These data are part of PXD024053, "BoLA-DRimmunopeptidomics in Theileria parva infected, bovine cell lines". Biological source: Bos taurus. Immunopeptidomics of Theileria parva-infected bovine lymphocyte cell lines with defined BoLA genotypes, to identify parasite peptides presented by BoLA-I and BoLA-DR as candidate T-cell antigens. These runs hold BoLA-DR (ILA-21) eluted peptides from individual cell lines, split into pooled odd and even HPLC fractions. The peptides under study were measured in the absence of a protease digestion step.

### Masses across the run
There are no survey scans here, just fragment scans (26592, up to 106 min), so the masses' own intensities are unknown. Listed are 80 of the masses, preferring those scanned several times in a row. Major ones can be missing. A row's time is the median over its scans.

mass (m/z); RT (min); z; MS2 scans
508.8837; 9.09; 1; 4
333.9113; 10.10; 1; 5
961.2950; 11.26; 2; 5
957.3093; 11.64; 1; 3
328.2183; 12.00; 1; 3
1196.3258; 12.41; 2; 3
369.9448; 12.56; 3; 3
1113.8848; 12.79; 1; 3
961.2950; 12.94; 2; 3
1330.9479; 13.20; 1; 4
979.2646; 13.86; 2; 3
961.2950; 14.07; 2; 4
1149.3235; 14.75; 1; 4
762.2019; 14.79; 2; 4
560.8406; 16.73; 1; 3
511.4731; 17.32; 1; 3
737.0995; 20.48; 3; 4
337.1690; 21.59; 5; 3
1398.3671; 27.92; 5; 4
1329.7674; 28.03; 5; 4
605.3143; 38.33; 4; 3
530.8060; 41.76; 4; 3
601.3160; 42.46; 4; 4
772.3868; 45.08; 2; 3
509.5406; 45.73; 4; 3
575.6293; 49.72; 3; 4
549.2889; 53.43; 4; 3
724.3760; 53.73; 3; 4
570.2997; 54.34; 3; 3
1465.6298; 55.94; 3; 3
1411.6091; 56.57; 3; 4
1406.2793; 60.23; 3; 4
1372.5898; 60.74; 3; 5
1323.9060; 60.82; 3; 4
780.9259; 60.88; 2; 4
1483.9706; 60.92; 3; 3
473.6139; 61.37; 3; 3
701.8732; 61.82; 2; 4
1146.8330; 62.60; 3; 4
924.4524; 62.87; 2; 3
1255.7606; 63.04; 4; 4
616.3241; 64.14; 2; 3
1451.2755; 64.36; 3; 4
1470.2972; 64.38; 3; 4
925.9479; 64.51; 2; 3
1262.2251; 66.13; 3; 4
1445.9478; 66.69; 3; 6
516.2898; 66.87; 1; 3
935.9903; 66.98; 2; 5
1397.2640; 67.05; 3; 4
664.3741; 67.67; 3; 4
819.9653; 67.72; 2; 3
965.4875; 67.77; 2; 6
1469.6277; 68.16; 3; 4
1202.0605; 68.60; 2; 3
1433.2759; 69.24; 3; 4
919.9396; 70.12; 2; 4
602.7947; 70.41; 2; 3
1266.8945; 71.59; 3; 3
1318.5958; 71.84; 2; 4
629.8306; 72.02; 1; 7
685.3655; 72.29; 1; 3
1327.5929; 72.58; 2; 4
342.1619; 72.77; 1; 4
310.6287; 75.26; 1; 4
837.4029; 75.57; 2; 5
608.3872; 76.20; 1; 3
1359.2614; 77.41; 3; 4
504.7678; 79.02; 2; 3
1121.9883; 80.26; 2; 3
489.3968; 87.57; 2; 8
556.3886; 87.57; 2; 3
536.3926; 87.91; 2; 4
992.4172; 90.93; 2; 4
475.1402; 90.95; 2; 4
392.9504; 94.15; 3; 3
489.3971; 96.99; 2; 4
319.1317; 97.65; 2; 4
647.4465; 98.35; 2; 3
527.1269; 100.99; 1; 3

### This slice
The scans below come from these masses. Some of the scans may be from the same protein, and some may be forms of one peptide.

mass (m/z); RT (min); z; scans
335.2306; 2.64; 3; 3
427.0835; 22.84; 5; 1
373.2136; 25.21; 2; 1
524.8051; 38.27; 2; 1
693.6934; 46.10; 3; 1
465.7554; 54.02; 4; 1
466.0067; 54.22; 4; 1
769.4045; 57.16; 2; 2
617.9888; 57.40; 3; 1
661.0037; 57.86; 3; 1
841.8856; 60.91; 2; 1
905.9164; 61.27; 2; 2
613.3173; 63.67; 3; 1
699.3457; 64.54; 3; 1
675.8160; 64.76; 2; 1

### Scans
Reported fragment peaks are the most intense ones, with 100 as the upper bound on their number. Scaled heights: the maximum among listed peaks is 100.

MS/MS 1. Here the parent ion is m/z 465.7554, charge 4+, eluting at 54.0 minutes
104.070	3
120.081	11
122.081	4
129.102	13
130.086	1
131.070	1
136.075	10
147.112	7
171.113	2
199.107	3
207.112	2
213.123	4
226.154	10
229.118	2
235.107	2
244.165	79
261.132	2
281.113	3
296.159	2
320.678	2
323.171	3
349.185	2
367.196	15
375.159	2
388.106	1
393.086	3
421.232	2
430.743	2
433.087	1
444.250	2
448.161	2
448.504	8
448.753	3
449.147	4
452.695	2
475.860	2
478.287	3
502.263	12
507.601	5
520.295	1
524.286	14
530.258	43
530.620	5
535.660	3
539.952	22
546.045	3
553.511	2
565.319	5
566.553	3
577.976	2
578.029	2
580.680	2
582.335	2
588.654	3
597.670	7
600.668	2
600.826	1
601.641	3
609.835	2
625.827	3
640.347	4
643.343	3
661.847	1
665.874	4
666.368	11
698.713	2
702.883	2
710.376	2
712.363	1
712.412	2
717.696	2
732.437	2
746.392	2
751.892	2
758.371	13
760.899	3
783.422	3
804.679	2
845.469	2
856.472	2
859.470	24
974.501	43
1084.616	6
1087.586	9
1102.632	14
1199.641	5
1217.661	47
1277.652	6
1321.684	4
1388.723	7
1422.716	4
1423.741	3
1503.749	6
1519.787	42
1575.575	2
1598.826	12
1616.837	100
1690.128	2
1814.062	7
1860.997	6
Peak annotations: {"y1 +K": 147.112, "y2 +P": 244.165, "y8^2": 478.287, "y9 +F": 1102.632, "y10 +D": 1217.661, "y11^2 +I": 665.874, "y11^3": 444.250, "b3 +PPT": 296.159, "b4 +A": 367.196, "b5 +Y": 530.258, "b6 +I": 643.343, "b7 +D": 758.371, "b12": 1388.723, "b14 +LD": 1616.837, "y1-18": 129.102, "y1-17": 130.086, "y2-18": 226.154, "y9-18": 1084.616, "y10-18": 1199.641, "y10-17^2": 600.826, "b4-18": 349.185, "b14-18": 1598.826, "a5": 502.263, "int(PT-28)": 171.113, "int(PT)": 199.107, "int(AY-28)": 207.112, "int(ID)": 229.118, "int(AY)": 235.107, "immonium F": 120.081, "immonium Y": 136.075}
Proposed peptides:
1. PPTAYIDFARQKLDPK | high
Protein: Triosephosphate isomerase (TPI1, Q5E956)

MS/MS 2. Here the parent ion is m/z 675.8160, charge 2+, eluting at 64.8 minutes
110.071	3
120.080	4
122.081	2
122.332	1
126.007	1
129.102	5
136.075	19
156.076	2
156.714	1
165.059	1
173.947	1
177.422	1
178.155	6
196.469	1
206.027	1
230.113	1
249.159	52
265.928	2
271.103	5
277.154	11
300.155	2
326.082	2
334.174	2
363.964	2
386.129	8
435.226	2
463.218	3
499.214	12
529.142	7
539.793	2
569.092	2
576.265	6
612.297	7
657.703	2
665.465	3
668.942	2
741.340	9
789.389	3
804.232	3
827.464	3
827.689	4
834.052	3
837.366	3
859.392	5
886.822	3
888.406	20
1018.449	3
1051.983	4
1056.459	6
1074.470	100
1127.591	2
Peak annotations: {"y1 +H": 156.076, "y2 +D": 271.103, "y3 +D": 386.129, "y4 +I": 499.214, "y5 +I": 612.297, "y6 +E": 741.340, "y7 +F": 888.406, "y9 +GE": 1074.470, "b2 +YI": 277.154, "b3 +G": 334.174, "b4 +E": 463.218, "y9-18": 1056.459, "a2": 249.159, "a4": 435.226, "int(IGE)": 300.155, "immonium H": 110.071, "immonium F": 120.080, "immonium Y": 136.075}
Proposed peptides:
1. YIGEFEIIDDH | high
Protein: Small ribosomal subunit protein uS8 (RPS15A, Q76I82)

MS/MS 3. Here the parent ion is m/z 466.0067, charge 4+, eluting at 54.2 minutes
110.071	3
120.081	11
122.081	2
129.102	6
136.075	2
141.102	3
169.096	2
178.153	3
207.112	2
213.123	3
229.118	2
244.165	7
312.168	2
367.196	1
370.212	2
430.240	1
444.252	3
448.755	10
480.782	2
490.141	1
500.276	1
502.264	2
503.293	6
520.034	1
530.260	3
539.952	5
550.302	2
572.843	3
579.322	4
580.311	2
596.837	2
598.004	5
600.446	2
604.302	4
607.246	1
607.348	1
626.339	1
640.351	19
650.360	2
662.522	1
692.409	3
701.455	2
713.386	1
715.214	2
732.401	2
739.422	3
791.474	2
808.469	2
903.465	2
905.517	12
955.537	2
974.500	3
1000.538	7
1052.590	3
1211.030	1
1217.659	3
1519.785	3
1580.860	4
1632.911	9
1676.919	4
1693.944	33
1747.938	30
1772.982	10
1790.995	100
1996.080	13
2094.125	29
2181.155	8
Peak annotations: no assignments
Proposed peptides: no confident match

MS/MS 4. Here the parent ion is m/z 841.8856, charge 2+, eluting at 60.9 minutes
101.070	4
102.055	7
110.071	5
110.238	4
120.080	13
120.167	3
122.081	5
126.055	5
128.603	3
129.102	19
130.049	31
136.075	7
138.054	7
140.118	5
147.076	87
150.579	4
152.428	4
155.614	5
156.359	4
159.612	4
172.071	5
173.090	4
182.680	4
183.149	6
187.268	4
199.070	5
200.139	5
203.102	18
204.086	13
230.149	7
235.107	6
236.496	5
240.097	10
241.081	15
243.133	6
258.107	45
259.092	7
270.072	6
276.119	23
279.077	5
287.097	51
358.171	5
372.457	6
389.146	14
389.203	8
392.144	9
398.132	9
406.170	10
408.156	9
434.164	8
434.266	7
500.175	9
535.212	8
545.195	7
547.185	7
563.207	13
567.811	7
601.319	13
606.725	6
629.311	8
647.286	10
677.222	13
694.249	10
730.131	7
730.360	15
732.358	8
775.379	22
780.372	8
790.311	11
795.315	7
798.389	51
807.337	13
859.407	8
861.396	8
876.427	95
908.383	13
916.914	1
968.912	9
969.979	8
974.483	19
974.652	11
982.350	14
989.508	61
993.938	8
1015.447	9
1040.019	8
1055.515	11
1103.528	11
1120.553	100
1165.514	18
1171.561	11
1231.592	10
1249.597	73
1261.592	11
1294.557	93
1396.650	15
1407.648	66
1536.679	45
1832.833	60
Peak annotations: {"y1 +Q": 147.076, "y2 +E": 276.119, "y3 +L": 389.203, "y5 +EE": 647.286, "y6 +K": 775.379, "y7 +T": 876.427, "y8 +I": 989.508, "y9 +M": 1120.553, "y10 +E": 1249.597, "y11 +F": 1396.650, "b2 +GN": 172.071, "b3 +D": 287.097, "b4 +F": 434.164, "b5 +E": 563.207, "b6 +M": 694.249, "b7 +I": 807.337, "b8 +T": 908.383, "b10 +KE": 1165.514, "b11 +E": 1294.557, "b12 +L": 1407.648, "b13 +E": 1536.679, "y1-17": 130.049, "y2-18": 258.107, "y2-17": 259.092, "y7-17": 859.407, "y9-17": 1103.528, "y10-18": 1231.592, "b3-17": 270.072, "b5-18": 545.195, "b6-17": 677.222, "b7-17": 790.311, "a4": 406.170, "a5": 535.212, "int(TK)": 230.149, "int(EL)": 243.133, "int(DFE)": 392.144, "int(FEM)": 408.156, "immonium Q": 101.070, "immonium E": 102.055, "immonium F": 120.080}
Proposed peptides:
1. GNDFEMITKEELEQ | high
Protein: Translocation protein SEC62 (SEC62, F1MUP3)

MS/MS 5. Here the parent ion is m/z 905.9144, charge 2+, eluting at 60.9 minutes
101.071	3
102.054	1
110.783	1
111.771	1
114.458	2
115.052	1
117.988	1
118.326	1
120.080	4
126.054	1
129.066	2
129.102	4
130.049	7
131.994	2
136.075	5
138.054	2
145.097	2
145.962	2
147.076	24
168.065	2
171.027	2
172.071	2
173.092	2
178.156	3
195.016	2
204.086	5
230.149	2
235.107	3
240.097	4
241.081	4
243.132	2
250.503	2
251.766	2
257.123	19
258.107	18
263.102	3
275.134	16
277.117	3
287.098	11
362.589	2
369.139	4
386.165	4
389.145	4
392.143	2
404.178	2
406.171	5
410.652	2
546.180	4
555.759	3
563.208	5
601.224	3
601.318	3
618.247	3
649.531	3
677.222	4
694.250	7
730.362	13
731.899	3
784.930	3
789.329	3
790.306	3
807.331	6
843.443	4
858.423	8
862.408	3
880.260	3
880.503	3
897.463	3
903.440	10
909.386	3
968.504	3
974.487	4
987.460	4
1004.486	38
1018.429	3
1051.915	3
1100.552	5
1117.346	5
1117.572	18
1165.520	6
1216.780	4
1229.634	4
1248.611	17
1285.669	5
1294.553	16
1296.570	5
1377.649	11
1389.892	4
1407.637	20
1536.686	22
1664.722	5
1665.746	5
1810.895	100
Against scan 4, this peptide measures about 128.06 Da heavier. The peaks in common include scan 4's b5, b6, b7, b10, b11, b12, b13 and y1. Shifted by that mass: that scan's y2 to 404.178 (y3 here), y6 to 903.440 (y7 here), y7 to 1004.486 (y8 here), y8 to 1117.572 (y9 here), y9 to 1248.611 (y10 here).
Peak annotations: {"y1 +Q": 147.076, "y2 +Q": 275.134, "y3 +E": 404.178, "y7": 903.440, "y8 +T": 1004.486, "y9 +I": 1117.572, "y10 +M": 1248.611, "y11 +E": 1377.649, "b2 +GN": 172.071, "b3 +D": 287.098, "b5 +FE": 563.208, "b6 +M": 694.250, "b7 +I": 807.331, "b10 +TKE": 1165.520, "b11 +E": 1294.553, "b12 +L": 1407.637, "b13 +E": 1536.686, "y1-18": 129.066, "y1-17": 130.049, "y2-18": 257.123, "y2-17": 258.107, "y3-18": 386.165, "y8-17": 987.460, "y9-17": 1100.552, "b5-17": 546.180, "b6-17": 677.222, "b7-17": 790.306, "int(TK)": 230.149, "int(DF-28)": 235.107, "int(EL)": 243.132, "int(DF)": 263.102, "int(FE)": 277.117, "int(DFE)": 392.143, "immonium Q": 101.071, "immonium E": 102.054, "immonium F": 120.080}
Proposed peptides:
1. GNDFEMITKEELEQQ | high
Protein: Translocation protein SEC62 (SEC62, F1MUP3)

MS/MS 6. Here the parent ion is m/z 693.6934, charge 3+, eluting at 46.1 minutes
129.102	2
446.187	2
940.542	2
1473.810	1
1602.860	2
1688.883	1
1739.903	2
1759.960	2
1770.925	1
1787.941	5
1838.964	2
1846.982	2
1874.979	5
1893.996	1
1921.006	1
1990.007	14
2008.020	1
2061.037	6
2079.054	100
Peak annotations: {"y13": 1473.810, "y14 +E": 1602.860, "y15 +H": 1739.903, "y16 +V": 1838.964, "b14": 1688.883, "b15 +V": 1787.941, "b16 +S": 1874.979, "b17 +D": 1990.007, "b15-17": 1770.925, "a15": 1759.960, "a16": 1846.982, "p": 2079.054}
Proposed peptides:
1. [Gln->pyro-Glu]-QEVHEKLRGWLKSNVSDA | fairly high
Protein: Triosephosphate isomerase (TPI1, Q5E956)

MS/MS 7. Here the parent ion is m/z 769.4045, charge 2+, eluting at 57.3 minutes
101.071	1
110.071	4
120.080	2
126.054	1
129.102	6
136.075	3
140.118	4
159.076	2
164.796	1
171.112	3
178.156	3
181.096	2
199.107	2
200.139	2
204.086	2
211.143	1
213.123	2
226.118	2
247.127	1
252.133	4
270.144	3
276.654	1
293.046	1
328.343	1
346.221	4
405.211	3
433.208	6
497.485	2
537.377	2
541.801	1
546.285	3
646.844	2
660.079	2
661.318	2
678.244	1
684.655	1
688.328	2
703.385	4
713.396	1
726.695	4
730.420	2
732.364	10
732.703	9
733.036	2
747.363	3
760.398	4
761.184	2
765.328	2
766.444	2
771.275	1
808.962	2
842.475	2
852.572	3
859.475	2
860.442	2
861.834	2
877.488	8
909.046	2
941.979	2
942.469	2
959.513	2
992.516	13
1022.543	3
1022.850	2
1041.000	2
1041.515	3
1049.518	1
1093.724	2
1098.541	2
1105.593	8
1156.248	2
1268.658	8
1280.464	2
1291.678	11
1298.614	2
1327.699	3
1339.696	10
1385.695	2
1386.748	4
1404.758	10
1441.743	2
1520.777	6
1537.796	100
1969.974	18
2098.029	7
Peak annotations: {"y2 +LD": 247.127, "y6": 730.420, "y7 +F": 877.488, "y8 +D": 992.516, "y9 +I": 1105.593, "y10 +Y": 1268.658, "y11 +A": 1339.696, "b2 +PT": 199.107, "b3 +A": 270.144, "b4 +Y": 433.208, "b5 +I": 546.285, "b6 +D": 661.318, "b11": 1291.678, "b12 +L": 1404.758, "y6-17": 713.396, "y7-18": 859.475, "b2-18": 181.096, "b3-18": 252.133, "b12-18": 1386.748, "a2": 171.112, "a4": 405.211, "p-18^2": 760.398, "p": 1537.796, "immonium Q": 101.071, "immonium F": 120.080, "immonium Y": 136.075}
Proposed peptides:
1. PTAYIDFARQKLD | high
Protein: Triosephosphate isomerase (TPI1, Q5E956)

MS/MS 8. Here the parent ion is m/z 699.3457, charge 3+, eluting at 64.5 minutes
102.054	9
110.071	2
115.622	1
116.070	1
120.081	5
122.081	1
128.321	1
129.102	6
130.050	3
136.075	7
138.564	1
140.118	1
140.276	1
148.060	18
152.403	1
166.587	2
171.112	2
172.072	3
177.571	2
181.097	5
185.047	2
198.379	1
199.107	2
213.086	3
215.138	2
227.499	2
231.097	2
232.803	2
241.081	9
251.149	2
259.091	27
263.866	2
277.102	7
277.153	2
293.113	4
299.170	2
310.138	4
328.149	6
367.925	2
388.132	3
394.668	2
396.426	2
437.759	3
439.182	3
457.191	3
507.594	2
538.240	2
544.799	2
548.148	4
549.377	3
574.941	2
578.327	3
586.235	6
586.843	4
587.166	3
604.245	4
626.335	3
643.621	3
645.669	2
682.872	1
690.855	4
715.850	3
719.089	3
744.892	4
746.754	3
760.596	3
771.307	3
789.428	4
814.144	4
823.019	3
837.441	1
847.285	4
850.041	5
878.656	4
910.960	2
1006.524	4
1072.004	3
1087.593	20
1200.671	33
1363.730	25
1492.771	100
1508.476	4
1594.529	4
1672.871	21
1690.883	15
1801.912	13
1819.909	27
Peak annotations: {"y1 +E": 148.060, "y2 +E": 277.102, "y5 +PTE": 604.245, "b6": 789.428, "b9 +INA": 1087.593, "b10 +I": 1200.671, "b11 +Y": 1363.730, "b12 +E": 1492.771, "b14 +PT": 1690.883, "b15 +E": 1819.909, "y1-18": 130.050, "y2-18": 259.091, "y3-18": 388.132, "y5-18": 586.235, "b14-18": 1672.871, "b14-17^2": 837.441, "b15-18": 1801.912, "int(PT-28)": 171.112, "int(PT-18)": 181.097, "int(PT)": 199.107, "int(TE-18)": 213.086, "int(TE)": 231.097, "int(IY)": 277.153, "int(YE)": 293.113, "int(INA)": 299.170, "int(EPT-18)": 310.138, "int(EPT)": 328.149, "int(EPTE)": 457.191, "immonium E": 102.054, "immonium F": 120.081, "immonium Y": 136.075}
Proposed peptides:
1. DKRFEIINAIYEPTEEE | high
Protein: Nucleosome assembly protein 1-like 1 (NAP1L1, A6H767)

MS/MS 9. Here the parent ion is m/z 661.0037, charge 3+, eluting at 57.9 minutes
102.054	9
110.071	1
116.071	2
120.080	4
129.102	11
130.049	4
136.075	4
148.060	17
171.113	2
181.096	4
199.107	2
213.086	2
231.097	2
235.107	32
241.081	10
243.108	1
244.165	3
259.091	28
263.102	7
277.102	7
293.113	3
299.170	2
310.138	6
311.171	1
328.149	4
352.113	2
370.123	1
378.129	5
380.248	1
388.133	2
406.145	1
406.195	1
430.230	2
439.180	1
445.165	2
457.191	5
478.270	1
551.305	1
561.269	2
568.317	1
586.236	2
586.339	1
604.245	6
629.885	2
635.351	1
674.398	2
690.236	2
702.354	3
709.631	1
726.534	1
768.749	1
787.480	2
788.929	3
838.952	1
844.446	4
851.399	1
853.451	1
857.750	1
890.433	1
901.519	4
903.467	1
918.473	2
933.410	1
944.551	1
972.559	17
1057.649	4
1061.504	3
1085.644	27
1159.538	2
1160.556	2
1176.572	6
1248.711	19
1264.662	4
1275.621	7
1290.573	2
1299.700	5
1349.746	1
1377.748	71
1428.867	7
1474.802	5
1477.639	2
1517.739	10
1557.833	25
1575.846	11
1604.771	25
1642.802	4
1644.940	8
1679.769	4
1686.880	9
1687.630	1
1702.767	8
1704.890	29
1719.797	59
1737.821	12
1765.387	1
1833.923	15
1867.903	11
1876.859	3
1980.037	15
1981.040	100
Against scan 8, the neutral mass is about 115.03 Da lighter. Recurring here: that scan's y1, y2 and y5. Moved by the same mass: scan 8's b6 to 674.398 (b5 here), b9 to 972.559 (b8 here), b10 to 1085.644 (b9 here), b11 to 1248.711 (b10 here), b12 to 1377.748 (b11 here).
Peak annotations: {"y1 +E": 148.060, "y2 +E": 277.102, "y3 +E": 406.145, "y5 +PT": 604.245, "b5": 674.398, "b6 +I": 787.480, "b7 +N": 901.519, "b8 +A": 972.559, "b9 +I": 1085.644, "b10 +Y": 1248.711, "b11 +E": 1377.748, "b12 +P": 1474.802, "b13 +T": 1575.846, "b14 +E": 1704.890, "b15 +E": 1833.923, "y1-18": 130.049, "y2-18": 259.091, "y3-18": 388.133, "y5-18": 586.236, "y11-17": 1290.573, "y14-17": 1679.769, "b8-17^2": 478.270, "b13-18": 1557.833, "b14-18": 1686.880, "a9": 1057.649, "a11": 1349.746, "int(PT-28)": 171.113, "int(PT-18)": 181.096, "int(PT)": 199.107, "int(TE-18)": 213.086, "int(TE)": 231.097, "int(YE)": 293.113, "int(INA)": 299.170, "int(EPT-18)": 310.138, "int(EPT)": 328.149, "int(IYE)": 406.195, "int(EPTE)": 457.191, "immonium E": 102.054, "immonium F": 120.080, "immonium Y": 136.075}
Proposed peptides:
1. KRFEIINAIYEPTEEE | high
Protein: Nucleosome assembly protein 1-like 1 (NAP1L1, A6H767)

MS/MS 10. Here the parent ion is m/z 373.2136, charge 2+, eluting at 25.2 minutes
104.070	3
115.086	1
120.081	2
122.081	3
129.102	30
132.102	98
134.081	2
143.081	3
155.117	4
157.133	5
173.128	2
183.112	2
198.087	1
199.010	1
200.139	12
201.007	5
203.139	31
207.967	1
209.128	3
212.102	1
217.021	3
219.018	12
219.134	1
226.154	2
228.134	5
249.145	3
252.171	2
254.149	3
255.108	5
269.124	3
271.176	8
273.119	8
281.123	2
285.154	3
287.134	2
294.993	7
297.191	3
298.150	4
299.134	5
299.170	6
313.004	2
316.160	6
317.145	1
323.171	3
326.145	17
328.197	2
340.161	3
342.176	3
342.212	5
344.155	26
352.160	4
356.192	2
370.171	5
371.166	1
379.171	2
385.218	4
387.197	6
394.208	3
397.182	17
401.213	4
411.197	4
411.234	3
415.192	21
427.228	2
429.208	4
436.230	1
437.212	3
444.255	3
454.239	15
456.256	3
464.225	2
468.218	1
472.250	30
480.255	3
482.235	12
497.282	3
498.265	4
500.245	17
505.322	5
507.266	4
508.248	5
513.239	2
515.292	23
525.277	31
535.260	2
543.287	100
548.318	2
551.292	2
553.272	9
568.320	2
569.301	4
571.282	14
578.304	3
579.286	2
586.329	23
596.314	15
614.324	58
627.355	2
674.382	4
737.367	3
Peak annotations: {"y1 +L": 132.102, "y2 +A": 203.139, "y8": 674.382, "b2 +AK": 200.139, "b3 +A": 271.176, "b4 +G": 328.197, "b5 +G": 385.218, "b6 +S": 472.250, "b7 +A": 543.287, "b8 +A": 614.324, "b2-17": 183.112, "b3-17": 254.149, "b6-18": 454.239, "b7-18": 525.277, "b8-18": 596.314, "a6": 444.255, "a7": 515.292, "a8": 586.329, "int(AA-28)": 115.086, "int(AA)": 143.081, "int(AGGS)": 273.119, "int(GSAA)": 287.134}
Proposed peptides:
1. AKAGGSAAL | high
Protein: H1.10 linker histone (H1-10, F1MMU4)

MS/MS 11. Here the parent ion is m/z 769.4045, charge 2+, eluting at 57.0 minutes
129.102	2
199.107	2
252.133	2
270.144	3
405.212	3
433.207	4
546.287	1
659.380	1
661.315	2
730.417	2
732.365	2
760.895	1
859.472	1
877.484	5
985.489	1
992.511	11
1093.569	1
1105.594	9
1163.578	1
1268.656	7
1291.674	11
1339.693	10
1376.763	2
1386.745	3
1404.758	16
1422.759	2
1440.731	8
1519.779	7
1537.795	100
Same precursor as scan 7 and at about the same time. Shared peaks include scan 7's b11, b12, y6, y7, y8, y9, y10 and y11.
Peak annotations: {"y5": 659.380, "y6 +A": 730.417, "y7 +F": 877.484, "y8 +D": 992.511, "y9 +I": 1105.594, "y10 +Y": 1268.656, "y11 +A": 1339.693, "y12 +T": 1440.731, "b2 +PT": 199.107, "b3 +A": 270.144, "b4 +Y": 433.207, "b5 +I": 546.287, "b6 +D": 661.315, "b10": 1163.578, "b11 +K": 1291.674, "b12 +L": 1404.758, "y7-18": 859.472, "b3-18": 252.133, "b12-18": 1386.745, "a4": 405.212, "a12": 1376.763, "p": 1537.795}
Proposed peptides:
1. PTAYIDFARQKLD | high
Protein: Triosephosphate isomerase (TPI1, Q5E956)

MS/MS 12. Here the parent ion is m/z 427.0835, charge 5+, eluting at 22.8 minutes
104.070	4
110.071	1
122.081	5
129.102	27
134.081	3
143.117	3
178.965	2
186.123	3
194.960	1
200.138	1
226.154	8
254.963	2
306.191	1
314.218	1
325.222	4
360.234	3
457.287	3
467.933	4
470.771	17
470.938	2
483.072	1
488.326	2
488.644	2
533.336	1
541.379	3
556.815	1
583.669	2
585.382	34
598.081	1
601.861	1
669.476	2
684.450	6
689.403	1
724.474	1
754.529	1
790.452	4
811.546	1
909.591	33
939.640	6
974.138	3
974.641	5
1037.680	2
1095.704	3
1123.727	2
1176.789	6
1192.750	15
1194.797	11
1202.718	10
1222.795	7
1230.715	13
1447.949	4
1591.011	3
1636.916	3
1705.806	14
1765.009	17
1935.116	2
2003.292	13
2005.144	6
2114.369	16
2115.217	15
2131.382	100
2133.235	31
Peak annotations: {"y3 +GRK": 360.234, "y4 +K": 488.326, "y5 +P": 585.382, "y6 +V": 684.450, "y8 +PK": 909.591, "y10 +SV": 1095.704, "y11 +P": 1192.750, "y15": 1591.011, "y19^2": 1037.680, "b2 +GK": 186.123, "b3 +K": 314.218, "b5 +VK": 541.379, "b6 +K": 669.476, "b8 +AA": 811.546, "b9 +K": 939.640, "b11 +PS": 1123.727, "b12 +V": 1222.795, "b14 +PK": 1447.949, "b14^2": 724.474, "y1-18": 129.102, "a12": 1194.797, "p": 2131.382, "int(VPK)": 325.222}
Proposed peptides:
1. GKKVKKAAKPSVPKVPKGRK | high
Protein: H1.10 linker histone (H1-10, F1MMU4)

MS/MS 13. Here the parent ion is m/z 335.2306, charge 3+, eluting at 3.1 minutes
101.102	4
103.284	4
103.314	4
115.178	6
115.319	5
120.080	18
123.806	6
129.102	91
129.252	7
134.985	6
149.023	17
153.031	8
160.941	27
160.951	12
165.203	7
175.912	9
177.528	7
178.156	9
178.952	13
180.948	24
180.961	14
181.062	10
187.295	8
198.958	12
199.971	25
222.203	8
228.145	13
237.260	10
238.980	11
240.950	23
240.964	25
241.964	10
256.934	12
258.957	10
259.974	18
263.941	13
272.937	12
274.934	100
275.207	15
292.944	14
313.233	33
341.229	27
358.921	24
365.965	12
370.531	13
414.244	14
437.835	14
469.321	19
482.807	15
Peak annotations: no assignments
Proposed peptides: unidentified

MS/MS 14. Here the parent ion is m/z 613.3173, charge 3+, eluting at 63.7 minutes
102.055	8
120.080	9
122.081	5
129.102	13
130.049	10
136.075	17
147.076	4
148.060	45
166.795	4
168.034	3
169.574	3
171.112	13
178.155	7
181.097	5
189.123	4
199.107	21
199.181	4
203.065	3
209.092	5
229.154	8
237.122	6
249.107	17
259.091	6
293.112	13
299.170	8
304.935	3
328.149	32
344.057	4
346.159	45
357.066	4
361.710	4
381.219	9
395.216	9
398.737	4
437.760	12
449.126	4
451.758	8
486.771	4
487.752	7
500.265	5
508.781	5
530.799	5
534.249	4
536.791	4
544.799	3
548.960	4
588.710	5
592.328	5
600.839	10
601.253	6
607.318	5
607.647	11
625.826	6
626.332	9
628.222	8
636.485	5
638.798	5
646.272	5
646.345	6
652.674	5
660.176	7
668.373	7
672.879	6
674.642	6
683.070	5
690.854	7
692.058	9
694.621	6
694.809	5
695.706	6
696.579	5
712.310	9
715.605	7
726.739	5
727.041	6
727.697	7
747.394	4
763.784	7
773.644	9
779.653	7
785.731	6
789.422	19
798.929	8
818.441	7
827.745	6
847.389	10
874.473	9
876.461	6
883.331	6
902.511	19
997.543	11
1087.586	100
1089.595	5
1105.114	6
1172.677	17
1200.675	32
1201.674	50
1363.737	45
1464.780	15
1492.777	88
Against scan 8, this peptide measures about 258.09 Da lighter. The peaks in common include scan 8's b6, b9, b10, b11, b12 and y1. Shifted by that mass: that scan's y5 to 346.159 (y3 here).
Peak annotations: {"y1 +E": 148.060, "y2 +T": 249.107, "y3 +P": 346.159, "b6": 789.422, "b6^2": 395.216, "b7 +I": 902.511, "b7^2": 451.758, "b8^2 +N": 508.781, "b9 +A": 1087.586, "b10 +I": 1200.675, "b10^2": 600.839, "b11 +Y": 1363.737, "b12 +E": 1492.777, "y1-18": 130.049, "y3-18": 328.149, "b8-17^2": 500.265, "b10-17^2": 592.328, "a10": 1172.677, "a12": 1464.780, "p-18^3": 607.318, "p-17^3": 607.647, "int(PT-28)": 171.112, "int(PT-18)": 181.097, "int(PT)": 199.107, "int(YE)": 293.112, "int(INA)": 299.170, "immonium E": 102.055, "immonium F": 120.080, "immonium Y": 136.075}
Proposed peptides:
1. DKRFEIINAIYEPTE | high
Protein: Nucleosome assembly protein 1-like 1 (NAP1L1, A6H767)

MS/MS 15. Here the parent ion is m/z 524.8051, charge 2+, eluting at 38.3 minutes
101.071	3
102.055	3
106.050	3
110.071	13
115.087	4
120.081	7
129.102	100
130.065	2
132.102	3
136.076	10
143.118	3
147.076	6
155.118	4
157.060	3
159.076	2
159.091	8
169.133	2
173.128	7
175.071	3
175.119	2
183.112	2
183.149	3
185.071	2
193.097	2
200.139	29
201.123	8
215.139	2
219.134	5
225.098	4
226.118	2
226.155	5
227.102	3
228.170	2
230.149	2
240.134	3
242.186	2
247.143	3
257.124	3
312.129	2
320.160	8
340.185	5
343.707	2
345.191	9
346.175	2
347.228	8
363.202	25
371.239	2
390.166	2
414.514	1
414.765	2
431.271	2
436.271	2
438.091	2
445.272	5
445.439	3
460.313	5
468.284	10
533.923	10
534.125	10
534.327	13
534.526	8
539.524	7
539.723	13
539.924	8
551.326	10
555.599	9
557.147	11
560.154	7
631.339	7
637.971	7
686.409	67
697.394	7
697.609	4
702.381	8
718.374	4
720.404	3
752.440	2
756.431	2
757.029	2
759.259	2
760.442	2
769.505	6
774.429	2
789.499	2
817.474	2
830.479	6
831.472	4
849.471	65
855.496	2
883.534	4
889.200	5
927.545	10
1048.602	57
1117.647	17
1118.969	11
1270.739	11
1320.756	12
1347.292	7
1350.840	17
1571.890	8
Peak annotations: {"y1 +L": 132.102, "y2 +S": 219.134, "y3 +K": 347.228, "y4 +I": 460.313, "y6 +PE": 686.409, "y6^2": 343.707, "y7 +Y": 849.471, "b2 +AK": 200.139, "b3 +Y": 363.202, "b6 +PEI": 702.381, "b7 +K": 830.479, "y2-18": 201.123, "b2-17": 183.112, "b3-18": 345.191, "b3-17": 346.175, "p": 1048.602, "int(PEI)": 340.185, "int(YPE)": 390.166, "int(PEIK)": 468.284, "immonium E": 102.055, "immonium Y": 136.076}
Proposed peptides:
1. AKYPEIKSL | high
Protein: Sphingolipid delta(4)-desaturase DES1 (DEGS1, Q3ZBY7)

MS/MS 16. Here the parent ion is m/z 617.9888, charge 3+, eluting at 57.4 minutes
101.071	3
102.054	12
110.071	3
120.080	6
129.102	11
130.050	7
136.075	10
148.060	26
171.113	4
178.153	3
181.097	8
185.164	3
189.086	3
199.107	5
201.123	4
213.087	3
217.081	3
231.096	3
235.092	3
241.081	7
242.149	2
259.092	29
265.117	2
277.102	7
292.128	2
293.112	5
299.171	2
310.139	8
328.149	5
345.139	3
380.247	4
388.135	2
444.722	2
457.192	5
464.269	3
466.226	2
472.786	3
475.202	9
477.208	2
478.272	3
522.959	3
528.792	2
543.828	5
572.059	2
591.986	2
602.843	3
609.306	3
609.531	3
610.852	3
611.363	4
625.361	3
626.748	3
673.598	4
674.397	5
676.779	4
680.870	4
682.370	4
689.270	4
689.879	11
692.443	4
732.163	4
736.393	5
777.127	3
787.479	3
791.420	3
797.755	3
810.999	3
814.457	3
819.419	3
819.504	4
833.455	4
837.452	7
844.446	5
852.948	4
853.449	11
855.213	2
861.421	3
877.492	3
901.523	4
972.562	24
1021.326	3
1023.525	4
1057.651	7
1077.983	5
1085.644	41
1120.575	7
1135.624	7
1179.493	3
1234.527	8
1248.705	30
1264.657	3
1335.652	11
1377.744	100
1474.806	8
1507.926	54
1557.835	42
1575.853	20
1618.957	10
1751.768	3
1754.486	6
Against scan 9, this peptide measures about 129.04 Da lighter. The peaks in common include scan 9's b8, b9, b10, b11, b12, b13, y1 and y2. Shifted by that mass: scan 9's y5 to 475.202 (y4 here).
Peak annotations: {"y1 +E": 148.060, "y2 +E": 277.102, "y4 +PT": 475.202, "b5": 674.397, "b6 +I": 787.479, "b7 +N": 901.523, "b8 +A": 972.562, "b9 +I": 1085.644, "b10 +Y": 1248.705, "b11 +E": 1377.744, "b12 +P": 1474.806, "b13 +T": 1575.853, "b14^2 +E": 852.948, "y1-18": 130.050, "y2-18": 259.092, "y4-18": 457.192, "b8-17^2": 478.272, "b11-17^2": 680.870, "b13-18": 1557.835, "a9": 1057.651, "int(PT-28)": 171.113, "int(PT-18)": 181.097, "int(PT)": 199.107, "int(TE-18)": 213.087, "int(TE)": 231.096, "int(YE-28)": 265.117, "int(YE)": 293.112, "int(INA)": 299.171, "int(EPT-18)": 310.139, "int(EPT)": 328.149, "immonium E": 102.054, "immonium F": 120.080, "immonium Y": 136.075}
Proposed peptides:
1. KRFEIINAIYEPTEE | high
Protein: Nucleosome assembly protein 1-like 1 (NAP1L1, A6H767)

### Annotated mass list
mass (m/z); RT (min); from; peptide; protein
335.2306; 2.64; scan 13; no label; -
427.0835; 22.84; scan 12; GKKVKKAAKPSVPKVPKGRK; H1-10
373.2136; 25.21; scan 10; AKAGGSAAL; H1-10
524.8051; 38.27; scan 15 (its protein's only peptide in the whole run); AKYPEIKSL; DEGS1 (rests on one peptide)
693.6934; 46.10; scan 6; [Gln->pyro-Glu]-QEVHEKLRGWLKSNVSDA; TPI1
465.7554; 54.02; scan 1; PPTAYIDFARQKLDPK; TPI1
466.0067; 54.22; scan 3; no label; -
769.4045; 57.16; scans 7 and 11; PTAYIDFARQKLD; TPI1
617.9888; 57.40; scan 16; KRFEIINAIYEPTEE; NAP1L1
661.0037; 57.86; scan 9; KRFEIINAIYEPTEEE; NAP1L1
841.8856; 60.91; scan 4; GNDFEMITKEELEQ; SEC62
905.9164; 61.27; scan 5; GNDFEMITKEELEQQ; SEC62
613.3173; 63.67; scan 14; DKRFEIINAIYEPTE; NAP1L1
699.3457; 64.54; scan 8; DKRFEIINAIYEPTEEE; NAP1L1
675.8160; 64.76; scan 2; YIGEFEIIDDH; RPS15A

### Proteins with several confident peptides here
- Scans 1, 6, 7 and 11: 3 peptides of Triosephosphate isomerase (TPI1, Q5E956). These scans cover residues 44-59 and 183-200 of its 249 residues.
- Scans 4 and 5: 2 peptides of Translocation protein SEC62 (SEC62, F1MUP3). These scans cover residues 360-374 of its 399 residues.
- Scans 8, 9, 14 and 16: 4 peptides of Nucleosome assembly protein 1-like 1 (NAP1L1, A6H767). These scans cover residues 115-131 of its 391 residues.
- Scans 10 and 12: 2 peptides of H1.10 linker histone (H1-10, F1MMU4). These scans cover residues 158-166 and 331-350 of its 350 residues.